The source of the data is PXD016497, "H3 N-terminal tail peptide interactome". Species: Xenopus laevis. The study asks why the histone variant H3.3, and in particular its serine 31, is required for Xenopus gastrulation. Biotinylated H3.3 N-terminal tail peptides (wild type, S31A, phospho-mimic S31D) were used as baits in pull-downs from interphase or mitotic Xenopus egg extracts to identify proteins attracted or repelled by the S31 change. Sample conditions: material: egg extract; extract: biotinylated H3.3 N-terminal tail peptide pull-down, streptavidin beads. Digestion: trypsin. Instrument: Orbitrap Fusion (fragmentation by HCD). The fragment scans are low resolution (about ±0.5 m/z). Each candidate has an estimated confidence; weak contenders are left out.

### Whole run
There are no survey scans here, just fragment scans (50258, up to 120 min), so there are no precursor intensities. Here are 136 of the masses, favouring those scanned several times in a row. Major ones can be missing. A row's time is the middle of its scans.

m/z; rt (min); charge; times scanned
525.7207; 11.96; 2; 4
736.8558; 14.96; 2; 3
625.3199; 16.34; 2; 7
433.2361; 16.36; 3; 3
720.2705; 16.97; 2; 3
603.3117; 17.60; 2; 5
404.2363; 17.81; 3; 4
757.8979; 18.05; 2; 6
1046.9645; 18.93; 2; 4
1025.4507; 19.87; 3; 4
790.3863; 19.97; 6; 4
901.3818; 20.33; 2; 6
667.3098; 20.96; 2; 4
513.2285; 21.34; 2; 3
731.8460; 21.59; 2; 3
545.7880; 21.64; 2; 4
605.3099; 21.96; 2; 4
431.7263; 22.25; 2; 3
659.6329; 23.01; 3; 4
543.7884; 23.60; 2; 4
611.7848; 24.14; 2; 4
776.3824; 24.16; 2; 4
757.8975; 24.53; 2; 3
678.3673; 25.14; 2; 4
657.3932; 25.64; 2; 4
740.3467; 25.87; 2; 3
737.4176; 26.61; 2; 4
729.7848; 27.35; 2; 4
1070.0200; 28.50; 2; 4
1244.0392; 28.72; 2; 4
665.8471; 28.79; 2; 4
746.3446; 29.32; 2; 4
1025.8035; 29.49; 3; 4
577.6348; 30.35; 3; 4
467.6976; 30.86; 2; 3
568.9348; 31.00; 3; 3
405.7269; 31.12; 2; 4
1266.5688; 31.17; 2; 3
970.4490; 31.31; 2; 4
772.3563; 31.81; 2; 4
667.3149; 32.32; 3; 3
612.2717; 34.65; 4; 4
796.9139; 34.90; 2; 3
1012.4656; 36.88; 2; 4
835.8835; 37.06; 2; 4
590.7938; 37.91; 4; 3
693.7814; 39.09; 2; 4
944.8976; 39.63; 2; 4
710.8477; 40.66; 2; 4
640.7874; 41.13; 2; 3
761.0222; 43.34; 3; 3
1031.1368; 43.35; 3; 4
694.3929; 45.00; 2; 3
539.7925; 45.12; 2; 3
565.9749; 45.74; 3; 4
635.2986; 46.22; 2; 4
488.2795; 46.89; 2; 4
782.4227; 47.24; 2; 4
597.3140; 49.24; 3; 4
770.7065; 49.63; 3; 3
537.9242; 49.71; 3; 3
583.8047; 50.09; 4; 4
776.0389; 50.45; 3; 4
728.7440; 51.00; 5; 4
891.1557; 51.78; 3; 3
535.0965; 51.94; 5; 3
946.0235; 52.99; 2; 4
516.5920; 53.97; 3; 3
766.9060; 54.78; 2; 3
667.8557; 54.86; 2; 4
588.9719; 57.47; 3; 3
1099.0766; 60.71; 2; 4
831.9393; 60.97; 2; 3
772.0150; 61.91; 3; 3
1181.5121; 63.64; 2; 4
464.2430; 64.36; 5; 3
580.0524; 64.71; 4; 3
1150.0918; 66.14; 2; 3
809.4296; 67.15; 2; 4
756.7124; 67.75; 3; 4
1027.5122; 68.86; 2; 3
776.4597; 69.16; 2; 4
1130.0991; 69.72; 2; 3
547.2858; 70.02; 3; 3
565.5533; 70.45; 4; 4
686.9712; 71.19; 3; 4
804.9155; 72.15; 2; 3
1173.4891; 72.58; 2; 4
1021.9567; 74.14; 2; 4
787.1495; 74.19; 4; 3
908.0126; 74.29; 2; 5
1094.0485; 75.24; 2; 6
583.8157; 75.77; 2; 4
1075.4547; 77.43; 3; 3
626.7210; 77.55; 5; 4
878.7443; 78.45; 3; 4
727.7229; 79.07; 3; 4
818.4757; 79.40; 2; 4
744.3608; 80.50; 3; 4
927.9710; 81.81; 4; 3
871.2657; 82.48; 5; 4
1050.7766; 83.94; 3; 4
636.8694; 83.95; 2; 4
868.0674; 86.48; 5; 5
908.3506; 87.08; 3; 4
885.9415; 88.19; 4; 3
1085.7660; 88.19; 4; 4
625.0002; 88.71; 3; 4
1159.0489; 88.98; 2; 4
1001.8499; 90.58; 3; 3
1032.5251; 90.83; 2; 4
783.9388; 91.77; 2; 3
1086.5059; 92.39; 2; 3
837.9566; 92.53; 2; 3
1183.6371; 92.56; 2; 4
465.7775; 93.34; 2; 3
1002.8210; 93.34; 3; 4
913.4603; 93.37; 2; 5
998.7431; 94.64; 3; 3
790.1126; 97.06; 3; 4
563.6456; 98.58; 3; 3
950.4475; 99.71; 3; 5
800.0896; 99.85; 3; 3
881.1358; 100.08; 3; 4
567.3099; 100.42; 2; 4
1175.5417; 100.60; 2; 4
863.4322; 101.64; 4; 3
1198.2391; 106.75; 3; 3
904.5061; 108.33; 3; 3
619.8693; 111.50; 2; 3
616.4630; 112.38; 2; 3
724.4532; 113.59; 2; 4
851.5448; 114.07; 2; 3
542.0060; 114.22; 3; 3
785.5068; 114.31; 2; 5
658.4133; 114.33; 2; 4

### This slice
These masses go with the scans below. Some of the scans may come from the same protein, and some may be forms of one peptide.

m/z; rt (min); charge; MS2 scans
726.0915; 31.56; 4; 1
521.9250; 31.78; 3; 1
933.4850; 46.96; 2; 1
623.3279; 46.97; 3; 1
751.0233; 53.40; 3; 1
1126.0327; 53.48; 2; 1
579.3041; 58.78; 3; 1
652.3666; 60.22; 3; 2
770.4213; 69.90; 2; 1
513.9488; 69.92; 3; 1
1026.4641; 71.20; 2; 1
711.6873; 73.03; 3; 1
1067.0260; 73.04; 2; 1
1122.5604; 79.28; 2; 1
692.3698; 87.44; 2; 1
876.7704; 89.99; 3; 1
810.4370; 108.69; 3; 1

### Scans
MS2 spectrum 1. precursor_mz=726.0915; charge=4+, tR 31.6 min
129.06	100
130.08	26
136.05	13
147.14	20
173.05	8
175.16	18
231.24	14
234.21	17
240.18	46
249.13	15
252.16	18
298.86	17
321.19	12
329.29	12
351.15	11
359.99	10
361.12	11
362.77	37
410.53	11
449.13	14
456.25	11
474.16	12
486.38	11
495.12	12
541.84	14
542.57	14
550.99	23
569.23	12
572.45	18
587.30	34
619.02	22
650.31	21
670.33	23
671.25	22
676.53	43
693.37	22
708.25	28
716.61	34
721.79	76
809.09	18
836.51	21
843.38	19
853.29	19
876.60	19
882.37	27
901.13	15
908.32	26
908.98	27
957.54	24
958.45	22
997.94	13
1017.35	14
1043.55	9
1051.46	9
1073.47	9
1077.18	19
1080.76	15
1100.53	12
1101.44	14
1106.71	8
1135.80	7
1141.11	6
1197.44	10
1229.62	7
Putative IDs:
- EKEAEHFKTWEEQEDNFHLQQAK: 0.90
Protein: Splicing factor Cactin (cactin.L, A0A1L8HW42)
Peak annotations:
129.06	100	y1-H2O
130.08	26	n/a
136.05	13	n/a
147.14	20	y1
173.05	8	n/a
175.16	18	n/a
231.24	14	n/a
234.21	17	n/a
240.18	46	b2-H2O
249.13	15	n/a
252.16	18	n/a
298.86	17	n/a
321.19	12	n/a
329.29	12	y3-NH3
351.15	11	n/a
359.99	10	n/a
361.12	11	n/a
362.77	37	b6 2+ or y6 2+
410.53	11	n/a
449.13	14	n/a
456.25	11	y4-H2O
474.16	12	y4
486.38	11	n/a
495.12	12	n/a
541.84	14	n/a
542.57	14	n/a
550.99	23	b9 2+ or y9 2+
569.23	12	b5-H2O or y5-H2O
572.45	18	n/a
587.30	34	y5 or b5
619.02	22	n/a
650.31	21	n/a
670.33	23	n/a
671.25	22	n/a
676.53	43	n/a
693.37	22	n/a
708.25	28	b11 2+
716.61	34	n/a
721.79	76	prec-H2O 4+
809.09	18	n/a
836.51	21	n/a
843.38	19	a7
853.29	19	n/a
876.60	19	n/a
882.37	27	y21 3+
901.13	15	n/a
908.32	26	n/a
908.98	27	n/a
957.54	24	n/a
958.45	22	n/a
997.94	13	n/a
1017.35	14	n/a
1043.55	9	n/a
1051.46	9	n/a
1073.47	9	n/a
1077.18	19	n/a
1080.76	15	n/a
1100.53	12	y9 or b9
1101.44	14	n/a
1106.71	8	n/a
1135.80	7	n/a
1141.11	6	n/a
1197.44	10	n/a
1229.62	7	y10

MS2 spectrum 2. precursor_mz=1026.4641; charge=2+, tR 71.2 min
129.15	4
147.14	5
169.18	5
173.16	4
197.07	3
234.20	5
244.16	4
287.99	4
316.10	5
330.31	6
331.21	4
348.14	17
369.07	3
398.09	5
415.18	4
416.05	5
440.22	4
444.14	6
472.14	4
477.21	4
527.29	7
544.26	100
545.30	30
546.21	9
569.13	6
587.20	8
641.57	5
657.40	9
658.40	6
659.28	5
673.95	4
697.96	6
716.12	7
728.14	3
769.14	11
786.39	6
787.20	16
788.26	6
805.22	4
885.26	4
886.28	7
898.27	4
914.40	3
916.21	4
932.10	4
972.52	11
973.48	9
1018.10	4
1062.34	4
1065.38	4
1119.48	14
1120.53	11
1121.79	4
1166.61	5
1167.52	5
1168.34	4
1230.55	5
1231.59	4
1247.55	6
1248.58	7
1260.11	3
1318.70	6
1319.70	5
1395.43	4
Putative IDs:
- EGMDGDEAQFSVEIPVNSK: 0.99
Protein: Splicing factor Cactin (cactin.L, A0A1L8HW42)
Peak annotations:
129.15	4	y1-H2O
147.14	5	y1
169.18	5	n/a
173.16	4	n/a
197.07	3	n/a
234.20	5	y2
244.16	4	n/a
287.99	4	n/a
316.10	5	n/a
330.31	6	n/a
331.21	4	n/a
348.14	17	y3
369.07	3	n/a
398.09	5	n/a
415.18	4	b4-H2O
416.05	5	n/a
440.22	4	n/a
444.14	6	n/a
472.14	4	b5-H2O
477.21	4	n/a
527.29	7	y5-NH3
544.26	100	y5
545.30	30	y5 iso1
546.21	9	n/a
569.13	6	n/a
587.20	8	b6-H2O
641.57	5	n/a
657.40	9	y6
658.40	6	n/a
659.28	5	n/a
673.95	4	n/a
697.96	6	n/a
716.12	7	b7-H2O
728.14	3	n/a
769.14	11	n/a
786.39	6	y7
787.20	16	b8-H2O
788.26	6	b8-H2O iso1
805.22	4	b8
885.26	4	n/a
886.28	7	n/a
898.27	4	n/a
914.40	3	n/a
916.21	4	b9-NH3
932.10	4	n/a
972.52	11	y9
973.48	9	n/a
1018.10	4	n/a
1062.34	4	b10-H2O
1065.38	4	n/a
1119.48	14	y10
1120.53	11	y10 iso1
1121.79	4	n/a
1166.61	5	n/a
1167.52	5	b11
1168.34	4	b11 iso1
1230.55	5	y11-NH3
1231.59	4	y11-NH3 iso1
1247.55	6	y11
1248.58	7	b12-H2O
1260.11	3	n/a
1318.70	6	y12
1319.70	5	y12 iso1
1395.43	4	b13

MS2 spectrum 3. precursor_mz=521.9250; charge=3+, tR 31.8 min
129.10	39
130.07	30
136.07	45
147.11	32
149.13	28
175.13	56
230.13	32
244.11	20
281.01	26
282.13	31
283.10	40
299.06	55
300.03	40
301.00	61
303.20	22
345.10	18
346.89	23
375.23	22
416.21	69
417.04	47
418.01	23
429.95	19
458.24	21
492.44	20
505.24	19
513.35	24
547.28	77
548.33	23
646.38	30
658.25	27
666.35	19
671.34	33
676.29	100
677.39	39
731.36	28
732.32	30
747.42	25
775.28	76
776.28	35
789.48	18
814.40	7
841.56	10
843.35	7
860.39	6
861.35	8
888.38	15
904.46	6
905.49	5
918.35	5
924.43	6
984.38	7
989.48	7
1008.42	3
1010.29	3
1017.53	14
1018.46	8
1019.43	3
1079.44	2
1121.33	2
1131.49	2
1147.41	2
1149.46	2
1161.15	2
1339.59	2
Putative IDs:
- TMREQELEMLQR: 0.99
Protein: Splicing factor Cactin (cactin.L, A0A1L8HW42)
Peak annotations:
129.10	39	n/a
130.07	30	n/a
136.07	45	n/a
147.11	32	n/a
149.13	28	n/a
175.13	56	y1
230.13	32	n/a
244.11	20	n/a
281.01	26	n/a
282.13	31	n/a
283.10	40	n/a
299.06	55	n/a
300.03	40	n/a
301.00	61	n/a
303.20	22	y2
345.10	18	n/a
346.89	23	n/a
375.23	22	n/a
416.21	69	y3
417.04	47	n/a
418.01	23	n/a
429.95	19	n/a
458.24	21	n/a
492.44	20	n/a
505.24	19	n/a
513.35	24	n/a
547.28	77	y4
548.33	23	y4 iso1
646.38	30	b5
658.25	27	y5-H2O
666.35	19	y10 2+
671.34	33	n/a
676.29	100	y5
677.39	39	y5 iso1
731.36	28	n/a
732.32	30	y11 2+
747.42	25	n/a
775.28	76	b6
776.28	35	b6 iso1
789.48	18	y6
814.40	7	n/a
841.56	10	n/a
843.35	7	n/a
860.39	6	a7
861.35	8	n/a
888.38	15	b7
904.46	6	n/a
905.49	5	n/a
918.35	5	y7
924.43	6	n/a
984.38	7	n/a
989.48	7	a8
1008.42	3	n/a
1010.29	3	n/a
1017.53	14	b8
1018.46	8	b8 iso1
1019.43	3	n/a
1079.44	2	n/a
1121.33	2	n/a
1131.49	2	b9-NH3
1147.41	2	n/a
1149.46	2	n/a
1161.15	2	n/a
1339.59	2	n/a

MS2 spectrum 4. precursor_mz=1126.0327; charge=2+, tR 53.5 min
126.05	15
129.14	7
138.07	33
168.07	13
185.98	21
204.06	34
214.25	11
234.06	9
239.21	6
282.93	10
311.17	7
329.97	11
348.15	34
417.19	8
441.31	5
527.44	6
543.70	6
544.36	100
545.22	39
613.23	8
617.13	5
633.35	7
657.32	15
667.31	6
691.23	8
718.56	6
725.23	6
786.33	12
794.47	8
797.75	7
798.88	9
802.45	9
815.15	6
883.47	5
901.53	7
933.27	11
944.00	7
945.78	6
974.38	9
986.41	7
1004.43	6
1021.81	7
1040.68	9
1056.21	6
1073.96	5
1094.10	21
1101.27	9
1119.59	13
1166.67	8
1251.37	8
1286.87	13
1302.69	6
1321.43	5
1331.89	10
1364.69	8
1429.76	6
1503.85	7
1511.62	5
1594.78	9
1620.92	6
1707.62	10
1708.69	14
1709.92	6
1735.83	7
Relative to scan 2, the neutral mass is about 199.14 Da heavier. Recurring here: scan 2's y2, y3, y5, y6, y7 and y10. Shifted by that mass: scan 2's b8 to 1004.43 (b10 here), b13 to 1594.78 (b15 here).
Putative IDs:
- AKEGMDGDEAQFSVEIPVNSK: 0.90
Protein: Splicing factor Cactin (cactin.L, A0A1L8HW42)
Peak annotations:
126.05	15	n/a
129.14	7	y1-H2O
138.07	33	n/a
168.07	13	n/a
185.98	21	n/a
204.06	34	n/a
214.25	11	n/a
234.06	9	y2
239.21	6	n/a
282.93	10	n/a
311.17	7	b3-H2O
329.97	11	n/a
348.15	34	y3
417.19	8	n/a
441.31	5	n/a
527.44	6	n/a
543.70	6	n/a
544.36	100	y5
545.22	39	y5 iso1
613.23	8	n/a
617.13	5	n/a
633.35	7	n/a
657.32	15	y6
667.31	6	n/a
691.23	8	n/a
718.56	6	n/a
725.23	6	n/a
786.33	12	y7
794.47	8	n/a
797.75	7	b15 2+
798.88	9	n/a
802.45	9	n/a
815.15	6	n/a
883.47	5	n/a
901.53	7	n/a
933.27	11	b9
944.00	7	n/a
945.78	6	n/a
974.38	9	n/a
986.41	7	b10-H2O
1004.43	6	b10
1021.81	7	n/a
1040.68	9	n/a
1056.21	6	n/a
1073.96	5	n/a
1094.10	21	n/a
1101.27	9	n/a
1119.59	13	y10
1166.67	8	n/a
1251.37	8	a12
1286.87	13	n/a
1302.69	6	n/a
1321.43	5	n/a
1331.89	10	n/a
1364.69	8	n/a
1429.76	6	y13-H2O
1503.85	7	n/a
1511.62	5	n/a
1594.78	9	b15
1620.92	6	n/a
1707.62	10	b16
1708.69	14	n/a
1709.92	6	n/a
1735.83	7	n/a

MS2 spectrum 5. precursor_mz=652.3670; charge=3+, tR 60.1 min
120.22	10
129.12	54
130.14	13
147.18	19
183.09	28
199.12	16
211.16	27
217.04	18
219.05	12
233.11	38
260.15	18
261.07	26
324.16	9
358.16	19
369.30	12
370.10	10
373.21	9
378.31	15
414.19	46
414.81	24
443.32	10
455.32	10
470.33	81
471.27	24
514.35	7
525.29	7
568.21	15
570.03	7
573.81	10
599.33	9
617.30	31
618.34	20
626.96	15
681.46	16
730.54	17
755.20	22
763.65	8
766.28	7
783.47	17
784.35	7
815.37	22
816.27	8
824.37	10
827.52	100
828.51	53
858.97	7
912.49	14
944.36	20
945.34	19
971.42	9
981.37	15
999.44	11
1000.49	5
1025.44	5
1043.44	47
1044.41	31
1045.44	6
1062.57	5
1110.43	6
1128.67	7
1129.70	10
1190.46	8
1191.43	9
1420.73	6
Putative IDs:
- LKQEQGVESEPLFPIIK: 0.99
Protein: Splicing factor Cactin (cactin.L, A0A1L8HW42)
Peak annotations:
120.22	10	imm. F
129.12	54	y1-H2O
130.14	13	n/a
147.18	19	y1
183.09	28	n/a
199.12	16	n/a
211.16	27	n/a
217.04	18	n/a
219.05	12	n/a
233.11	38	n/a
260.15	18	y2
261.07	26	n/a
324.16	9	n/a
358.16	19	n/a
369.30	12	n/a
370.10	10	n/a
373.21	9	y3
378.31	15	n/a
414.19	46	y7 2+
414.81	24	n/a
443.32	10	n/a
455.32	10	n/a
470.33	81	y4
471.27	24	y4 iso1
514.35	7	n/a
525.29	7	n/a
568.21	15	n/a
570.03	7	n/a
573.81	10	n/a
599.33	9	y5-H2O or a5
617.30	31	y5
618.34	20	n/a
626.96	15	n/a
681.46	16	n/a
730.54	17	y6
755.20	22	n/a
763.65	8	n/a
766.28	7	b7-NH3
783.47	17	b7
784.35	7	b7 iso1
815.37	22	n/a
816.27	8	n/a
824.37	10	n/a
827.52	100	y7
828.51	53	y7 iso1
858.97	7	n/a
912.49	14	b8
944.36	20	n/a
945.34	19	n/a
971.42	9	n/a
981.37	15	n/a
999.44	11	b9
1000.49	5	b9 iso1
1025.44	5	n/a
1043.44	47	y9
1044.41	31	y9 iso1
1045.44	6	n/a
1062.57	5	n/a
1110.43	6	b10-H2O
1128.67	7	b10
1129.70	10	n/a
1190.46	8	n/a
1191.43	9	n/a
1420.73	6	n/a

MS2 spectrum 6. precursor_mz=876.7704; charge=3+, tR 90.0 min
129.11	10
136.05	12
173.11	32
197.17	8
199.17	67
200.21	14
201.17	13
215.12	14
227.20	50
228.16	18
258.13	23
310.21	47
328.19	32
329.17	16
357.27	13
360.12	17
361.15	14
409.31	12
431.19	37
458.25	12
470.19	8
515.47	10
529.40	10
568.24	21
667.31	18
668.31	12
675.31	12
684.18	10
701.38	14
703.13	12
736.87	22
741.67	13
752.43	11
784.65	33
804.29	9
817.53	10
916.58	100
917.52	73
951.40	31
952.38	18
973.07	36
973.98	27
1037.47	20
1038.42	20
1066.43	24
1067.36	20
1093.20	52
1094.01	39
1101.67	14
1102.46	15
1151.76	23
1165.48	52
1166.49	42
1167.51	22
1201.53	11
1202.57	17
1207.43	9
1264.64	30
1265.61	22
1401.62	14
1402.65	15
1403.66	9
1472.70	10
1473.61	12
Putative IDs:
- LLTVQELPFDAHVVDFEEDQQR: 0.99
Protein: Splicing factor Cactin (cactin.L, A0A1L8HW42)
Peak annotations:
129.11	10	n/a
136.05	12	n/a
173.11	32	n/a
197.17	8	n/a
199.17	67	a2
200.21	14	n/a
201.17	13	n/a
215.12	14	n/a
227.20	50	b2
228.16	18	n/a
258.13	23	n/a
310.21	47	b3-H2O
328.19	32	b3
329.17	16	n/a
357.27	13	n/a
360.12	17	n/a
361.15	14	n/a
409.31	12	b4-H2O
431.19	37	y3
458.25	12	n/a
470.19	8	n/a
515.47	10	n/a
529.40	10	n/a
568.24	21	n/a
667.31	18	b6-NH3
668.31	12	n/a
675.31	12	y5
684.18	10	n/a
701.38	14	y11 2+
703.13	12	n/a
736.87	22	y12 2+
741.67	13	n/a
752.43	11	n/a
784.65	33	n/a
804.29	9	y6
817.53	10	n/a
916.58	100	y15 2+
917.52	73	n/a
951.40	31	y7
952.38	18	y7 iso1
973.07	36	y16 2+
973.98	27	n/a
1037.47	20	y17 2+
1038.42	20	n/a
1066.43	24	y8
1067.36	20	y8 iso1
1093.20	52	n/a
1094.01	39	n/a
1101.67	14	y18 2+
1102.46	15	n/a
1151.76	23	n/a
1165.48	52	y9
1166.49	42	y9 iso1
1167.51	22	n/a
1201.53	11	y20 2+
1202.57	17	n/a
1207.43	9	n/a
1264.64	30	y10
1265.61	22	y10 iso1
1401.62	14	y11
1402.65	15	n/a
1403.66	9	n/a
1472.70	10	y12
1473.61	12	n/a

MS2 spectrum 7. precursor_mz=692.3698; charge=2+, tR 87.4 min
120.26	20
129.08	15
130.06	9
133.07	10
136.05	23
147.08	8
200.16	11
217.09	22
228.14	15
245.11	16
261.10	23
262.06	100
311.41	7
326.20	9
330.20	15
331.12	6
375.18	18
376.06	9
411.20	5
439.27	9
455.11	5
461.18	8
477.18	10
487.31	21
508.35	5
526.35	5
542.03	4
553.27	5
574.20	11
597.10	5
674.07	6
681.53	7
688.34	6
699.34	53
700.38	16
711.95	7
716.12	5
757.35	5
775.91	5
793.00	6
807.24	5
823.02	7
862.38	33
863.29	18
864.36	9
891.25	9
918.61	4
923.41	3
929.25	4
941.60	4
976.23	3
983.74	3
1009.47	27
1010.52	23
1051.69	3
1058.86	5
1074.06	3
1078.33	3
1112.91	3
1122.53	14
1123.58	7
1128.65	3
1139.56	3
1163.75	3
Putative IDs:
- FNIFYPDLINK: 0.99
Protein: Splicing factor Cactin (cactin.L, A0A1L8HW42)
Peak annotations:
120.26	20	n/a
129.08	15	y1-H2O
130.06	9	n/a
133.07	10	n/a
136.05	23	imm. Y
147.08	8	y1
200.16	11	n/a
217.09	22	n/a
228.14	15	n/a
245.11	16	b2-NH3
261.10	23	y2
262.06	100	b2
311.41	7	n/a
326.20	9	n/a
330.20	15	n/a
331.12	6	n/a
375.18	18	b3
376.06	9	n/a
411.20	5	n/a
439.27	9	n/a
455.11	5	n/a
461.18	8	n/a
477.18	10	n/a
487.31	21	y4
508.35	5	n/a
526.35	5	n/a
542.03	4	n/a
553.27	5	n/a
574.20	11	n/a
597.10	5	n/a
674.07	6	n/a
681.53	7	n/a
688.34	6	n/a
699.34	53	y6
700.38	16	y6 iso1
711.95	7	n/a
716.12	5	n/a
757.35	5	n/a
775.91	5	n/a
793.00	6	n/a
807.24	5	n/a
823.02	7	n/a
862.38	33	y7
863.29	18	y7 iso1
864.36	9	n/a
891.25	9	n/a
918.61	4	n/a
923.41	3	n/a
929.25	4	n/a
941.60	4	n/a
976.23	3	n/a
983.74	3	n/a
1009.47	27	y8
1010.52	23	n/a
1051.69	3	n/a
1058.86	5	n/a
1074.06	3	n/a
1078.33	3	n/a
1112.91	3	n/a
1122.53	14	y9
1123.58	7	n/a
1128.65	3	n/a
1139.56	3	n/a
1163.75	3	n/a

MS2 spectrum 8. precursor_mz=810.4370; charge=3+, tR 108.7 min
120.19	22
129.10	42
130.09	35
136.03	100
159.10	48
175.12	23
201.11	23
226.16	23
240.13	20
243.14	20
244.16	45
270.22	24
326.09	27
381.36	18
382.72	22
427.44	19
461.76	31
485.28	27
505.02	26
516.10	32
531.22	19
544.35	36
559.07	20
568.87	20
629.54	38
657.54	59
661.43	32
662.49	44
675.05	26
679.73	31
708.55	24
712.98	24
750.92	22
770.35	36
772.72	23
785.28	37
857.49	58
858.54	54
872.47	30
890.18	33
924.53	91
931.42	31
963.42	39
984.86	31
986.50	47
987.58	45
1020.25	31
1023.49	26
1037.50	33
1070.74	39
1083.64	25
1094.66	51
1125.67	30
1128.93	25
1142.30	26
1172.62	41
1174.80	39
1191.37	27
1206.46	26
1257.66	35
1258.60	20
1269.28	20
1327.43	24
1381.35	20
Putative IDs:
- IRTGGPNLDIGYWESLLQQLR: 0.99
Protein: Splicing factor Cactin (cactin.L, A0A1L8HW42)
Peak annotations:
120.19	22	n/a
129.10	42	n/a
130.09	35	n/a
136.03	100	imm. Y
159.10	48	imm. W
175.12	23	y1
201.11	23	n/a
226.16	23	n/a
240.13	20	n/a
243.14	20	b5 2+
244.16	45	n/a
270.22	24	b2
326.09	27	n/a
381.36	18	n/a
382.72	22	n/a
427.44	19	n/a
461.76	31	n/a
485.28	27	b5
505.02	26	n/a
516.10	32	n/a
531.22	19	n/a
544.35	36	y4
559.07	20	n/a
568.87	20	n/a
629.54	38	b12 2+
657.54	59	y5
661.43	32	n/a
662.49	44	n/a
675.05	26	n/a
679.73	31	n/a
708.55	24	n/a
712.98	24	n/a
750.92	22	n/a
770.35	36	y6
772.72	23	n/a
785.28	37	n/a
857.49	58	y7
858.54	54	n/a
872.47	30	n/a
890.18	33	n/a
924.53	91	b9 or y15 2+
931.42	31	n/a
963.42	39	n/a
984.86	31	n/a
986.50	47	y8
987.58	45	n/a
1020.25	31	n/a
1023.49	26	n/a
1037.50	33	b10
1070.74	39	n/a
1083.64	25	n/a
1094.66	51	b11
1125.67	30	n/a
1128.93	25	n/a
1142.30	26	n/a
1172.62	41	y9
1174.80	39	n/a
1191.37	27	n/a
1206.46	26	n/a
1257.66	35	b12
1258.60	20	b12 iso1
1269.28	20	n/a
1327.43	24	n/a
1381.35	20	n/a

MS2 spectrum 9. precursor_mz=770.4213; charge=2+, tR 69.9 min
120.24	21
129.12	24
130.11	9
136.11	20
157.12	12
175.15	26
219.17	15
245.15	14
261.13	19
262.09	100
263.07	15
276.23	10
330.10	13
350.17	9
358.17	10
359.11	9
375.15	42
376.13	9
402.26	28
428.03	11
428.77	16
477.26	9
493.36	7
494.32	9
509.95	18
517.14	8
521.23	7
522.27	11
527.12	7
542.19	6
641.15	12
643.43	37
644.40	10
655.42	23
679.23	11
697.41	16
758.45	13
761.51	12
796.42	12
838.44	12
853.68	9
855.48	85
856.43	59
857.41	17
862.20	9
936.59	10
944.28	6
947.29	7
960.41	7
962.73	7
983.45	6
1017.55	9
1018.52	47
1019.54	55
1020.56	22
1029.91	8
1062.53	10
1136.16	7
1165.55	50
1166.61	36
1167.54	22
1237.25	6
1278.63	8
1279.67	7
Compared with scan 7, the neutral mass is about 156.10 Da heavier. The peaks in common include that scan's b2 and b3. Shifted by that mass: scan 7's y4 to 643.43 (y5 here), y6 to 855.48 (y7 here), y7 to 1018.52 (y8 here), y8 to 1165.55 (y9 here), y9 to 1278.63 (y10 here).
Putative IDs:
- FNIFYPDLINKR: 0.99
Protein: Splicing factor Cactin (cactin.L, A0A1L8HW42)
Peak annotations:
120.24	21	n/a
129.12	24	n/a
130.11	9	n/a
136.11	20	imm. Y
157.12	12	y1-H2O
175.15	26	y1
219.17	15	n/a
245.15	14	b2-NH3
261.13	19	n/a
262.09	100	b2
263.07	15	n/a
276.23	10	n/a
330.10	13	n/a
350.17	9	n/a
358.17	10	b3-NH3
359.11	9	n/a
375.15	42	b3
376.13	9	b3 iso1
402.26	28	n/a
428.03	11	n/a
428.77	16	n/a
477.26	9	n/a
493.36	7	n/a
494.32	9	a4
509.95	18	y8 2+
517.14	8	n/a
521.23	7	n/a
522.27	11	b4
527.12	7	n/a
542.19	6	n/a
641.15	12	n/a
643.43	37	y5
644.40	10	y5 iso1
655.42	23	n/a
679.23	11	n/a
697.41	16	n/a
758.45	13	y6
761.51	12	prec-H2O 2+
796.42	12	n/a
838.44	12	y7-NH3
853.68	9	n/a
855.48	85	y7
856.43	59	y7 iso1
857.41	17	n/a
862.20	9	n/a
936.59	10	n/a
944.28	6	n/a
947.29	7	n/a
960.41	7	n/a
962.73	7	n/a
983.45	6	n/a
1017.55	9	n/a
1018.52	47	y8
1019.54	55	n/a
1020.56	22	n/a
1029.91	8	n/a
1062.53	10	n/a
1136.16	7	n/a
1165.55	50	y9
1166.61	36	y9 iso1
1167.54	22	n/a
1237.25	6	n/a
1278.63	8	y10
1279.67	7	y10 iso1

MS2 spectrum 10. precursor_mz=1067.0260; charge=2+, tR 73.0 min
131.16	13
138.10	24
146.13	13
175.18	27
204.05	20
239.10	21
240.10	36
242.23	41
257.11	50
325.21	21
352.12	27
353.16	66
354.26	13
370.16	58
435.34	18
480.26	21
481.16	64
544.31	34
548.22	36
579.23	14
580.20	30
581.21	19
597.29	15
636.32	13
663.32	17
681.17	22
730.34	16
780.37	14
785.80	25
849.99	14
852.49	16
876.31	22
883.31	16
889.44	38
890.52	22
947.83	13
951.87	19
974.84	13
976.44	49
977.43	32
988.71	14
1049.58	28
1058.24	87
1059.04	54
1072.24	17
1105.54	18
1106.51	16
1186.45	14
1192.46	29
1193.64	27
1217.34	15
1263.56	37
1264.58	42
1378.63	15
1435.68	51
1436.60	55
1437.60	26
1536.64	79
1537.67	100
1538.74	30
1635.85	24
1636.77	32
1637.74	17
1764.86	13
Putative IDs:
- QQLQVTGDASESPEDIFIR: 0.99
Protein: Splicing factor Cactin (cactin.L, A0A1L8HW42)
Peak annotations:
131.16	13	n/a
138.10	24	n/a
146.13	13	n/a
175.18	27	y1
204.05	20	n/a
239.10	21	b2-H2O
240.10	36	b2-NH3
242.23	41	n/a
257.11	50	b2
325.21	21	n/a
352.12	27	b3-H2O
353.16	66	b3-NH3
354.26	13	b3-NH3 iso1
370.16	58	b3
435.34	18	y3
480.26	21	b4-H2O
481.16	64	b4-NH3
544.31	34	n/a
548.22	36	y4
579.23	14	b5-H2O
580.20	30	b5-NH3
581.21	19	n/a
597.29	15	b5
636.32	13	n/a
663.32	17	y5
681.17	22	n/a
730.34	16	n/a
780.37	14	n/a
785.80	25	n/a
849.99	14	n/a
852.49	16	b8-H2O
876.31	22	n/a
883.31	16	n/a
889.44	38	y7
890.52	22	y7 iso1
947.83	13	n/a
951.87	19	n/a
974.84	13	n/a
976.44	49	y8
977.43	32	y8 iso1
988.71	14	n/a
1049.58	28	n/a
1058.24	87	prec-H2O 2+
1059.04	54	n/a
1072.24	17	n/a
1105.54	18	y9
1106.51	16	n/a
1186.45	14	n/a
1192.46	29	y10
1193.64	27	y10 iso1
1217.34	15	n/a
1263.56	37	y11
1264.58	42	n/a
1378.63	15	y12
1435.68	51	y13
1436.60	55	y13 iso1
1437.60	26	n/a
1536.64	79	y14
1537.67	100	n/a
1538.74	30	n/a
1635.85	24	y15
1636.77	32	n/a
1637.74	17	n/a
1764.86	13	n/a

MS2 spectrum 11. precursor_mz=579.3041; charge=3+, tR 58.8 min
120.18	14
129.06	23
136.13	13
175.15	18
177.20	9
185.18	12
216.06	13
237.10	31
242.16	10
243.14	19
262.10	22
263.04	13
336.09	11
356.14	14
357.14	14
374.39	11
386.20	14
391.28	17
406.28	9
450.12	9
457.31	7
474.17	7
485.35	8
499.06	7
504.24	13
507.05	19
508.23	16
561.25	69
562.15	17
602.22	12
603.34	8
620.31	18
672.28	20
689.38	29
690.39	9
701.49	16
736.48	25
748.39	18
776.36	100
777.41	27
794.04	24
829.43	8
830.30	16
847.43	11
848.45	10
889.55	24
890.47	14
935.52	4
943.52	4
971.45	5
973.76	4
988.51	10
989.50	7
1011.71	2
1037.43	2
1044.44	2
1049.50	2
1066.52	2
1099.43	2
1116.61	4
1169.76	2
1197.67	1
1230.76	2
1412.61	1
Putative IDs:
- TYNQLQVISQGIESR: 0.99
Protein: Splicing factor Cactin (cactin.L, A0A1L8HW42)
Peak annotations:
120.18	14	n/a
129.06	23	n/a
136.13	13	imm. Y
175.15	18	y1
177.20	9	n/a
185.18	12	n/a
216.06	13	n/a
237.10	31	a2
242.16	10	n/a
243.14	19	n/a
262.10	22	y2
263.04	13	n/a
336.09	11	n/a
356.14	14	n/a
357.14	14	n/a
374.39	11	n/a
386.20	14	n/a
391.28	17	y3
406.28	9	n/a
450.12	9	n/a
457.31	7	n/a
474.17	7	n/a
485.35	8	n/a
499.06	7	n/a
504.24	13	y4
507.05	19	b4
508.23	16	n/a
561.25	69	y5
562.15	17	y5 iso1
602.22	12	b5-H2O
603.34	8	n/a
620.31	18	b5
672.28	20	y6-NH3
689.38	29	y6
690.39	9	y6 iso1
701.49	16	n/a
736.48	25	y13 2+
748.39	18	b6
776.36	100	y7
777.41	27	y7 iso1
794.04	24	n/a
829.43	8	b7-H2O
830.30	16	n/a
847.43	11	b7
848.45	10	n/a
889.55	24	y8
890.47	14	y8 iso1
935.52	4	n/a
943.52	4	b8-NH3
971.45	5	y9-NH3
973.76	4	n/a
988.51	10	y9
989.50	7	y9 iso1
1011.71	2	n/a
1037.43	2	n/a
1044.44	2	n/a
1049.50	2	n/a
1066.52	2	n/a
1099.43	2	n/a
1116.61	4	y10
1169.76	2	n/a
1197.67	1	n/a
1230.76	2	n/a
1412.61	1	n/a

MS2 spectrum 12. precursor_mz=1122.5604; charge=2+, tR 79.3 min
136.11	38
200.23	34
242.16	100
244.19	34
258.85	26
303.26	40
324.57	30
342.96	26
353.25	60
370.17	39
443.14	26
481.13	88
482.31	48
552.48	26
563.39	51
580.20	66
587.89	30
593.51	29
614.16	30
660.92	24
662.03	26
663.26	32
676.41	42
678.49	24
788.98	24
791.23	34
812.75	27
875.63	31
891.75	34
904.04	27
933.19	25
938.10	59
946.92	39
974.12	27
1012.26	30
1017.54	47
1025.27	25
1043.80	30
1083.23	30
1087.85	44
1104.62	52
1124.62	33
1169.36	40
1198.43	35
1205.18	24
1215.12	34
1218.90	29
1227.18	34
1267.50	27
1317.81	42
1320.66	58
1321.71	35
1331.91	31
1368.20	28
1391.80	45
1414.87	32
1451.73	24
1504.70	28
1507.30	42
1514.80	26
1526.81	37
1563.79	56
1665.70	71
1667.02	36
Putative IDs:
- (pyro)-QQLQVTGDASESPEDIFIRK: 0.99
Protein: Splicing factor Cactin (cactin.L, A0A1L8HW42)
Peak annotations:
136.11	38	n/a
200.23	34	n/a
242.16	100	n/a
244.19	34	n/a
258.85	26	n/a
303.26	40	y2
324.57	30	n/a
342.96	26	n/a
353.25	60	b3
370.17	39	n/a
443.14	26	n/a
481.13	88	b4
482.31	48	n/a
552.48	26	n/a
563.39	51	y4
580.20	66	b5
587.89	30	n/a
593.51	29	n/a
614.16	30	n/a
660.92	24	y11 2+
662.03	26	n/a
663.26	32	n/a
676.41	42	y5
678.49	24	n/a
788.98	24	n/a
791.23	34	n/a
812.75	27	n/a
875.63	31	n/a
891.75	34	n/a
904.04	27	n/a
933.19	25	n/a
938.10	59	n/a
946.92	39	n/a
974.12	27	n/a
1012.26	30	n/a
1017.54	47	y8
1025.27	25	n/a
1043.80	30	n/a
1083.23	30	n/a
1087.85	44	n/a
1104.62	52	y9
1124.62	33	n/a
1169.36	40	n/a
1198.43	35	n/a
1205.18	24	n/a
1215.12	34	n/a
1218.90	29	n/a
1227.18	34	n/a
1267.50	27	n/a
1317.81	42	n/a
1320.66	58	y11
1321.71	35	y11 iso1
1331.91	31	n/a
1368.20	28	n/a
1391.80	45	y12
1414.87	32	n/a
1451.73	24	n/a
1504.70	28	n/a
1507.30	42	n/a
1514.80	26	n/a
1526.81	37	n/a
1563.79	56	y14
1665.70	71	n/a
1667.02	36	n/a

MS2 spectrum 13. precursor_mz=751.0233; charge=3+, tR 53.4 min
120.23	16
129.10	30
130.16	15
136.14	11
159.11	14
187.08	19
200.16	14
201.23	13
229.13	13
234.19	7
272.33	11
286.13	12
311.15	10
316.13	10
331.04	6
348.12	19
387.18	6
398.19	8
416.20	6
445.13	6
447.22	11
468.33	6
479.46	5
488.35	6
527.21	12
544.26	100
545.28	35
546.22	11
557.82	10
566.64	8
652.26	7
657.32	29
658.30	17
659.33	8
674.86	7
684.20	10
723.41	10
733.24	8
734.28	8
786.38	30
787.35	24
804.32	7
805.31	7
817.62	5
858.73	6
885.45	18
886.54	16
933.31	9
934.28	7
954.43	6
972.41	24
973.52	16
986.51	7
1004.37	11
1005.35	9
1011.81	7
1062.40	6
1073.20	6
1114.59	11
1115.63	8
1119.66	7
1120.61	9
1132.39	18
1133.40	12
The same neutral mass as scan 4, at another charge and at about the same time. Recurring here: scan 4's b9, b10, y2, y3, y5, y6, y7 and y10.
Putative IDs:
- AKEGMDGDEAQFSVEIPVNSK: 0.99
Protein: Splicing factor Cactin (cactin.L, A0A1L8HW42)
Peak annotations:
120.23	16	n/a
129.10	30	y1-H2O
130.16	15	n/a
136.14	11	n/a
159.11	14	n/a
187.08	19	n/a
200.16	14	b2
201.23	13	n/a
229.13	13	n/a
234.19	7	y2
272.33	11	n/a
286.13	12	n/a
311.15	10	b3-H2O
316.13	10	n/a
331.04	6	y3-NH3
348.12	19	y3
387.18	6	n/a
398.19	8	n/a
416.20	6	n/a
445.13	6	n/a
447.22	11	y4
468.33	6	n/a
479.46	5	n/a
488.35	6	n/a
527.21	12	y5-NH3
544.26	100	y5
545.28	35	y5 iso1
546.22	11	n/a
557.82	10	b11-H2O 2+
566.64	8	b11 2+
652.26	7	n/a
657.32	29	y6
658.30	17	n/a
659.33	8	n/a
674.86	7	b13-H2O 2+
684.20	10	b13 2+
723.41	10	n/a
733.24	8	b14 2+
734.28	8	n/a
786.38	30	y7
787.35	24	n/a
804.32	7	b8
805.31	7	n/a
817.62	5	n/a
858.73	6	n/a
885.45	18	y8
886.54	16	n/a
933.31	9	b9
934.28	7	n/a
954.43	6	y9-H2O
972.41	24	y9
973.52	16	y9 iso1
986.51	7	n/a
1004.37	11	b10
1005.35	9	b10 iso1
1011.81	7	n/a
1062.40	6	n/a
1073.20	6	n/a
1114.59	11	n/a
1115.63	8	n/a
1119.66	7	y10
1120.61	9	n/a
1132.39	18	b11
1133.40	12	b11 iso1

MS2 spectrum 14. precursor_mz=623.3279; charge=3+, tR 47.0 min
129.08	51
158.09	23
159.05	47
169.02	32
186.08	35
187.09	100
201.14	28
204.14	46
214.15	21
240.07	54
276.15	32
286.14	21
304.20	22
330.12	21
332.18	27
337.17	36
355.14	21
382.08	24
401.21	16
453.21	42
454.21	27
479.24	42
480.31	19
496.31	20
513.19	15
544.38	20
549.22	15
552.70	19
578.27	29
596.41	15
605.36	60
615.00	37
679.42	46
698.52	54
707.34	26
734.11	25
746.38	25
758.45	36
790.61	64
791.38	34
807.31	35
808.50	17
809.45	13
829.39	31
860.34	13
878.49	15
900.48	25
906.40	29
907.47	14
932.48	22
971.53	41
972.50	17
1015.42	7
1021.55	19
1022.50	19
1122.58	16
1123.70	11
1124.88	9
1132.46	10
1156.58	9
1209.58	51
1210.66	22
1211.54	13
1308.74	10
Putative IDs:
- EGVNASVSTDVQTVFKGK as its M+2 isotope: 0.99
Protein: Splicing factor Cactin (cactin.L, A0A1L8HW42)
Peak annotations:
129.08	51	y1-H2O
158.09	23	n/a
159.05	47	a2
169.02	32	b2-H2O
186.08	35	y2-H2O
187.09	100	b2
201.14	28	n/a
204.14	46	y2
214.15	21	n/a
240.07	54	y4 2+
276.15	32	n/a
286.14	21	b3
304.20	22	n/a
330.12	21	n/a
332.18	27	y3
337.17	36	n/a
355.14	21	n/a
382.08	24	b4-H2O
401.21	16	n/a
453.21	42	b5-H2O
454.21	27	n/a
479.24	42	y4
480.31	19	n/a
496.31	20	n/a
513.19	15	n/a
544.38	20	n/a
549.22	15	n/a
552.70	19	y10-H2O 2+
578.27	29	y5
596.41	15	y11-H2O 2+
605.36	60	y11 2+
615.00	37	n/a
679.42	46	y6
698.52	54	y13 2+
707.34	26	n/a
734.11	25	y14 2+
746.38	25	n/a
758.45	36	n/a
790.61	64	y15 2+
791.38	34	n/a
807.31	35	y7
808.50	17	y7 iso1
809.45	13	n/a
829.39	31	n/a
860.34	13	n/a
878.49	15	n/a
900.48	25	n/a
906.40	29	y8
907.47	14	y8 iso1
932.48	22	n/a
971.53	41	n/a
972.50	17	n/a
1015.42	7	n/a
1021.55	19	y9
1022.50	19	n/a
1122.58	16	y10
1123.70	11	y10 iso1
1124.88	9	n/a
1132.46	10	n/a
1156.58	9	n/a
1209.58	51	y11
1210.66	22	y11 iso1
1211.54	13	n/a
1308.74	10	y12

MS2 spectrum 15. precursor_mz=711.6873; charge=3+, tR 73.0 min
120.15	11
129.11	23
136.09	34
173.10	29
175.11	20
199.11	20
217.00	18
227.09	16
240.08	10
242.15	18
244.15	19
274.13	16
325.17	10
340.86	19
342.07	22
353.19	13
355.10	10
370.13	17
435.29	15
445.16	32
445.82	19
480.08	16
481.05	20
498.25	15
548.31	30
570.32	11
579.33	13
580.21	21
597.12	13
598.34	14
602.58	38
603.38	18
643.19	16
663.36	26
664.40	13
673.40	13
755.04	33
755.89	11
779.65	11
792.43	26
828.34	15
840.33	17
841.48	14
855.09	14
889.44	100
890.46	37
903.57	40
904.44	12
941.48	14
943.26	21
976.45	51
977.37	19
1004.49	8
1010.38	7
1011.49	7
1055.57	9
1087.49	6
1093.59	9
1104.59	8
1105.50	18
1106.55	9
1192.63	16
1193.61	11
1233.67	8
Same neutral mass as scan 10, in a different charge state and at about the same time. The peaks in common include that scan's y1, y3, y4, y5, y7, y8, y9 and y10.
Putative IDs:
- QQLQVTGDASESPEDIFIR: 0.99
Protein: Splicing factor Cactin (cactin.L, A0A1L8HW42)
Peak annotations:
120.15	11	imm. F
129.11	23	n/a
136.09	34	n/a
173.10	29	n/a
175.11	20	y1
199.11	20	n/a
217.00	18	n/a
227.09	16	n/a
240.08	10	b2-NH3
242.15	18	n/a
244.15	19	n/a
274.13	16	n/a
325.17	10	n/a
340.86	19	n/a
342.07	22	n/a
353.19	13	b3-NH3
355.10	10	n/a
370.13	17	b3
435.29	15	y3
445.16	32	y7 2+
445.82	19	n/a
480.08	16	n/a
481.05	20	n/a
498.25	15	b4
548.31	30	y4
570.32	11	b11-H2O 2+
579.33	13	b5-H2O or b11 2+
580.21	21	n/a
597.12	13	n/a
598.34	14	n/a
602.58	38	n/a
603.38	18	n/a
643.19	16	n/a
663.36	26	y5
664.40	13	y5 iso1
673.40	13	n/a
755.04	33	n/a
755.89	11	n/a
779.65	11	n/a
792.43	26	y6
828.34	15	n/a
840.33	17	n/a
841.48	14	n/a
855.09	14	n/a
889.44	100	y7
890.46	37	y7 iso1
903.57	40	n/a
904.44	12	n/a
941.48	14	b9
943.26	21	n/a
976.45	51	y8
977.37	19	y8 iso1
1004.49	8	n/a
1010.38	7	b10-H2O
1011.49	7	b10-NH3
1055.57	9	n/a
1087.49	6	y9-H2O
1093.59	9	n/a
1104.59	8	n/a
1105.50	18	y9
1106.55	9	y9 iso1
1192.63	16	y10
1193.61	11	y10 iso1
1233.67	8	n/a

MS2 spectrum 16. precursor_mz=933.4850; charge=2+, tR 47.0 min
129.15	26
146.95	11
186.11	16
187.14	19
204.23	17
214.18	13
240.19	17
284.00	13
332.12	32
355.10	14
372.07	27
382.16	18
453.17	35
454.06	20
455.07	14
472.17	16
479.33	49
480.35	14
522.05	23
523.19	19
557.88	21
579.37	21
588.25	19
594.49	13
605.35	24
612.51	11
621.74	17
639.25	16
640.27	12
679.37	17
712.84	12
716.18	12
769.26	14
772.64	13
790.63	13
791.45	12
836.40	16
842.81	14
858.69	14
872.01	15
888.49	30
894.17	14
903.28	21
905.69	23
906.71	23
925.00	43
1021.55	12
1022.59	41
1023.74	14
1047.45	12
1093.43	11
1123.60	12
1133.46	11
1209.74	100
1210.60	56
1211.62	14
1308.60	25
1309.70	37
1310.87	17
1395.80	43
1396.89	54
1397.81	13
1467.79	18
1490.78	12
Putative IDs:
- EGVNASVSTDVQTVFKGK: 0.99
Protein: Splicing factor Cactin (cactin.L, A0A1L8HW42)
Peak annotations:
129.15	26	y1-H2O
146.95	11	y1
186.11	16	y2-H2O
187.14	19	b2
204.23	17	y2
214.18	13	n/a
240.19	17	n/a
284.00	13	n/a
332.12	32	y3
355.10	14	n/a
372.07	27	n/a
382.16	18	b4-H2O
453.17	35	b5-H2O
454.06	20	n/a
455.07	14	n/a
472.17	16	n/a
479.33	49	y4
480.35	14	y4 iso1
522.05	23	n/a
523.19	19	n/a
557.88	21	n/a
579.37	21	n/a
588.25	19	n/a
594.49	13	n/a
605.35	24	y11 2+
612.51	11	n/a
621.74	17	n/a
639.25	16	b7-H2O
640.27	12	n/a
679.37	17	y6
712.84	12	n/a
716.18	12	n/a
769.26	14	n/a
772.64	13	n/a
790.63	13	n/a
791.45	12	n/a
836.40	16	n/a
842.81	14	n/a
858.69	14	n/a
872.01	15	n/a
888.49	30	y8-H2O
894.17	14	n/a
903.28	21	n/a
905.69	23	n/a
906.71	23	y8
925.00	43	n/a
1021.55	12	y9
1022.59	41	n/a
1023.74	14	n/a
1047.45	12	n/a
1093.43	11	n/a
1123.60	12	n/a
1133.46	11	n/a
1209.74	100	y11
1210.60	56	y11 iso1
1211.62	14	n/a
1308.60	25	y12
1309.70	37	n/a
1310.87	17	n/a
1395.80	43	y13
1396.89	54	n/a
1397.81	13	n/a
1467.79	18	n/a
1490.78	12	n/a

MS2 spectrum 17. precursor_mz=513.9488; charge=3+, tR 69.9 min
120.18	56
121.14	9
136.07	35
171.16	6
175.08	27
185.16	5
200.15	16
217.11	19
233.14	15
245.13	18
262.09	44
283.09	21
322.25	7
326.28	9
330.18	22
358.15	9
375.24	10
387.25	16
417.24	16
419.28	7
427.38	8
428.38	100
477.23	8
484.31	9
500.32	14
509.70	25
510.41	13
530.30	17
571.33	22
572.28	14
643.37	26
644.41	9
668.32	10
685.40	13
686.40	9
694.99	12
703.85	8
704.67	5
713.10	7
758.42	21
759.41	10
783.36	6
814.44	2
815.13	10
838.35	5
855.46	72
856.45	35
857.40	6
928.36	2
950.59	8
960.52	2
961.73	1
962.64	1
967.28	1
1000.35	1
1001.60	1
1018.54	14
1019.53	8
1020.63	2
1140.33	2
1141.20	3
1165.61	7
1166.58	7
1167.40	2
Same neutral mass as scan 9, in a different charge state and at about the same time. The peaks in common include scan 9's b3, y1, y5, y6, y7, y8, y8 2+ and y9.
Putative IDs:
- FNIFYPDLINKR: 0.99
Protein: Splicing factor Cactin (cactin.L, A0A1L8HW42)
Peak annotations:
120.18	56	imm. F
121.14	9	n/a
136.07	35	imm. Y
171.16	6	n/a
175.08	27	y1
185.16	5	n/a
200.15	16	n/a
217.11	19	n/a
233.14	15	n/a
245.13	18	b2-NH3
262.09	44	b2
283.09	21	n/a
322.25	7	y5 2+
326.28	9	n/a
330.18	22	n/a
358.15	9	b3-NH3
375.24	10	b3
387.25	16	n/a
417.24	16	y3
419.28	7	y7-H2O 2+
427.38	8	n/a
428.38	100	y7 2+
477.23	8	n/a
484.31	9	n/a
500.32	14	n/a
509.70	25	y8 2+
510.41	13	n/a
530.30	17	y4
571.33	22	n/a
572.28	14	n/a
643.37	26	y5
644.41	9	y5 iso1
668.32	10	b5-NH3
685.40	13	b5
686.40	9	n/a
694.99	12	n/a
703.85	8	n/a
704.67	5	n/a
713.10	7	n/a
758.42	21	y6
759.41	10	y6 iso1
783.36	6	n/a
814.44	2	n/a
815.13	10	n/a
838.35	5	n/a
855.46	72	y7
856.45	35	y7 iso1
857.40	6	n/a
928.36	2	n/a
950.59	8	n/a
960.52	2	n/a
961.73	1	n/a
962.64	1	n/a
967.28	1	n/a
1000.35	1	n/a
1001.60	1	n/a
1018.54	14	y8
1019.53	8	y8 iso1
1020.63	2	n/a
1140.33	2	n/a
1141.20	3	n/a
1165.61	7	y9
1166.58	7	n/a
1167.40	2	n/a

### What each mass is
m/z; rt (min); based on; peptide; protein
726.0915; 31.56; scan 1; EKEAEHFKTWEEQEDNFHLQQAK; cactin.L
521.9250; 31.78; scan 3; TMREQELEMLQR; cactin.L
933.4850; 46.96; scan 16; EGVNASVSTDVQTVFKGK; cactin.L
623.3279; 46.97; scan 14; EGVNASVSTDVQTVFKGK as its M+2 isotope; cactin.L
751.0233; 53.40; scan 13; AKEGMDGDEAQFSVEIPVNSK; cactin.L
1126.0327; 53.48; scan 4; AKEGMDGDEAQFSVEIPVNSK; cactin.L
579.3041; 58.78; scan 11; TYNQLQVISQGIESR; cactin.L
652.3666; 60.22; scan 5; LKQEQGVESEPLFPIIK; cactin.L
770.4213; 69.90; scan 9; FNIFYPDLINKR; cactin.L
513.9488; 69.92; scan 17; FNIFYPDLINKR; cactin.L
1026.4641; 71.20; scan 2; EGMDGDEAQFSVEIPVNSK; cactin.L
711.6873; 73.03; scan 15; QQLQVTGDASESPEDIFIR; cactin.L
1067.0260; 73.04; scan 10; QQLQVTGDASESPEDIFIR; cactin.L
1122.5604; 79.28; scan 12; (pyro)-QQLQVTGDASESPEDIFIRK; cactin.L
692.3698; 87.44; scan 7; FNIFYPDLINK; cactin.L
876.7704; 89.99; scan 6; LLTVQELPFDAHVVDFEEDQQR; cactin.L
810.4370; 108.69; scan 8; IRTGGPNLDIGYWESLLQQLR; cactin.L

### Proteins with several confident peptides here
- Scans 1, 2, 3, 4, 5, 6, 7, 8, 9, 10, 11, 12, 13, 14, 15, 16 and 17: 13 peptides of Splicing factor Cactin (cactin.L, A0A1L8HW42). These scans cover residues 298-332, 431-484, 507-523, 594-615, 621-661 and 709-720 of its 789 residues.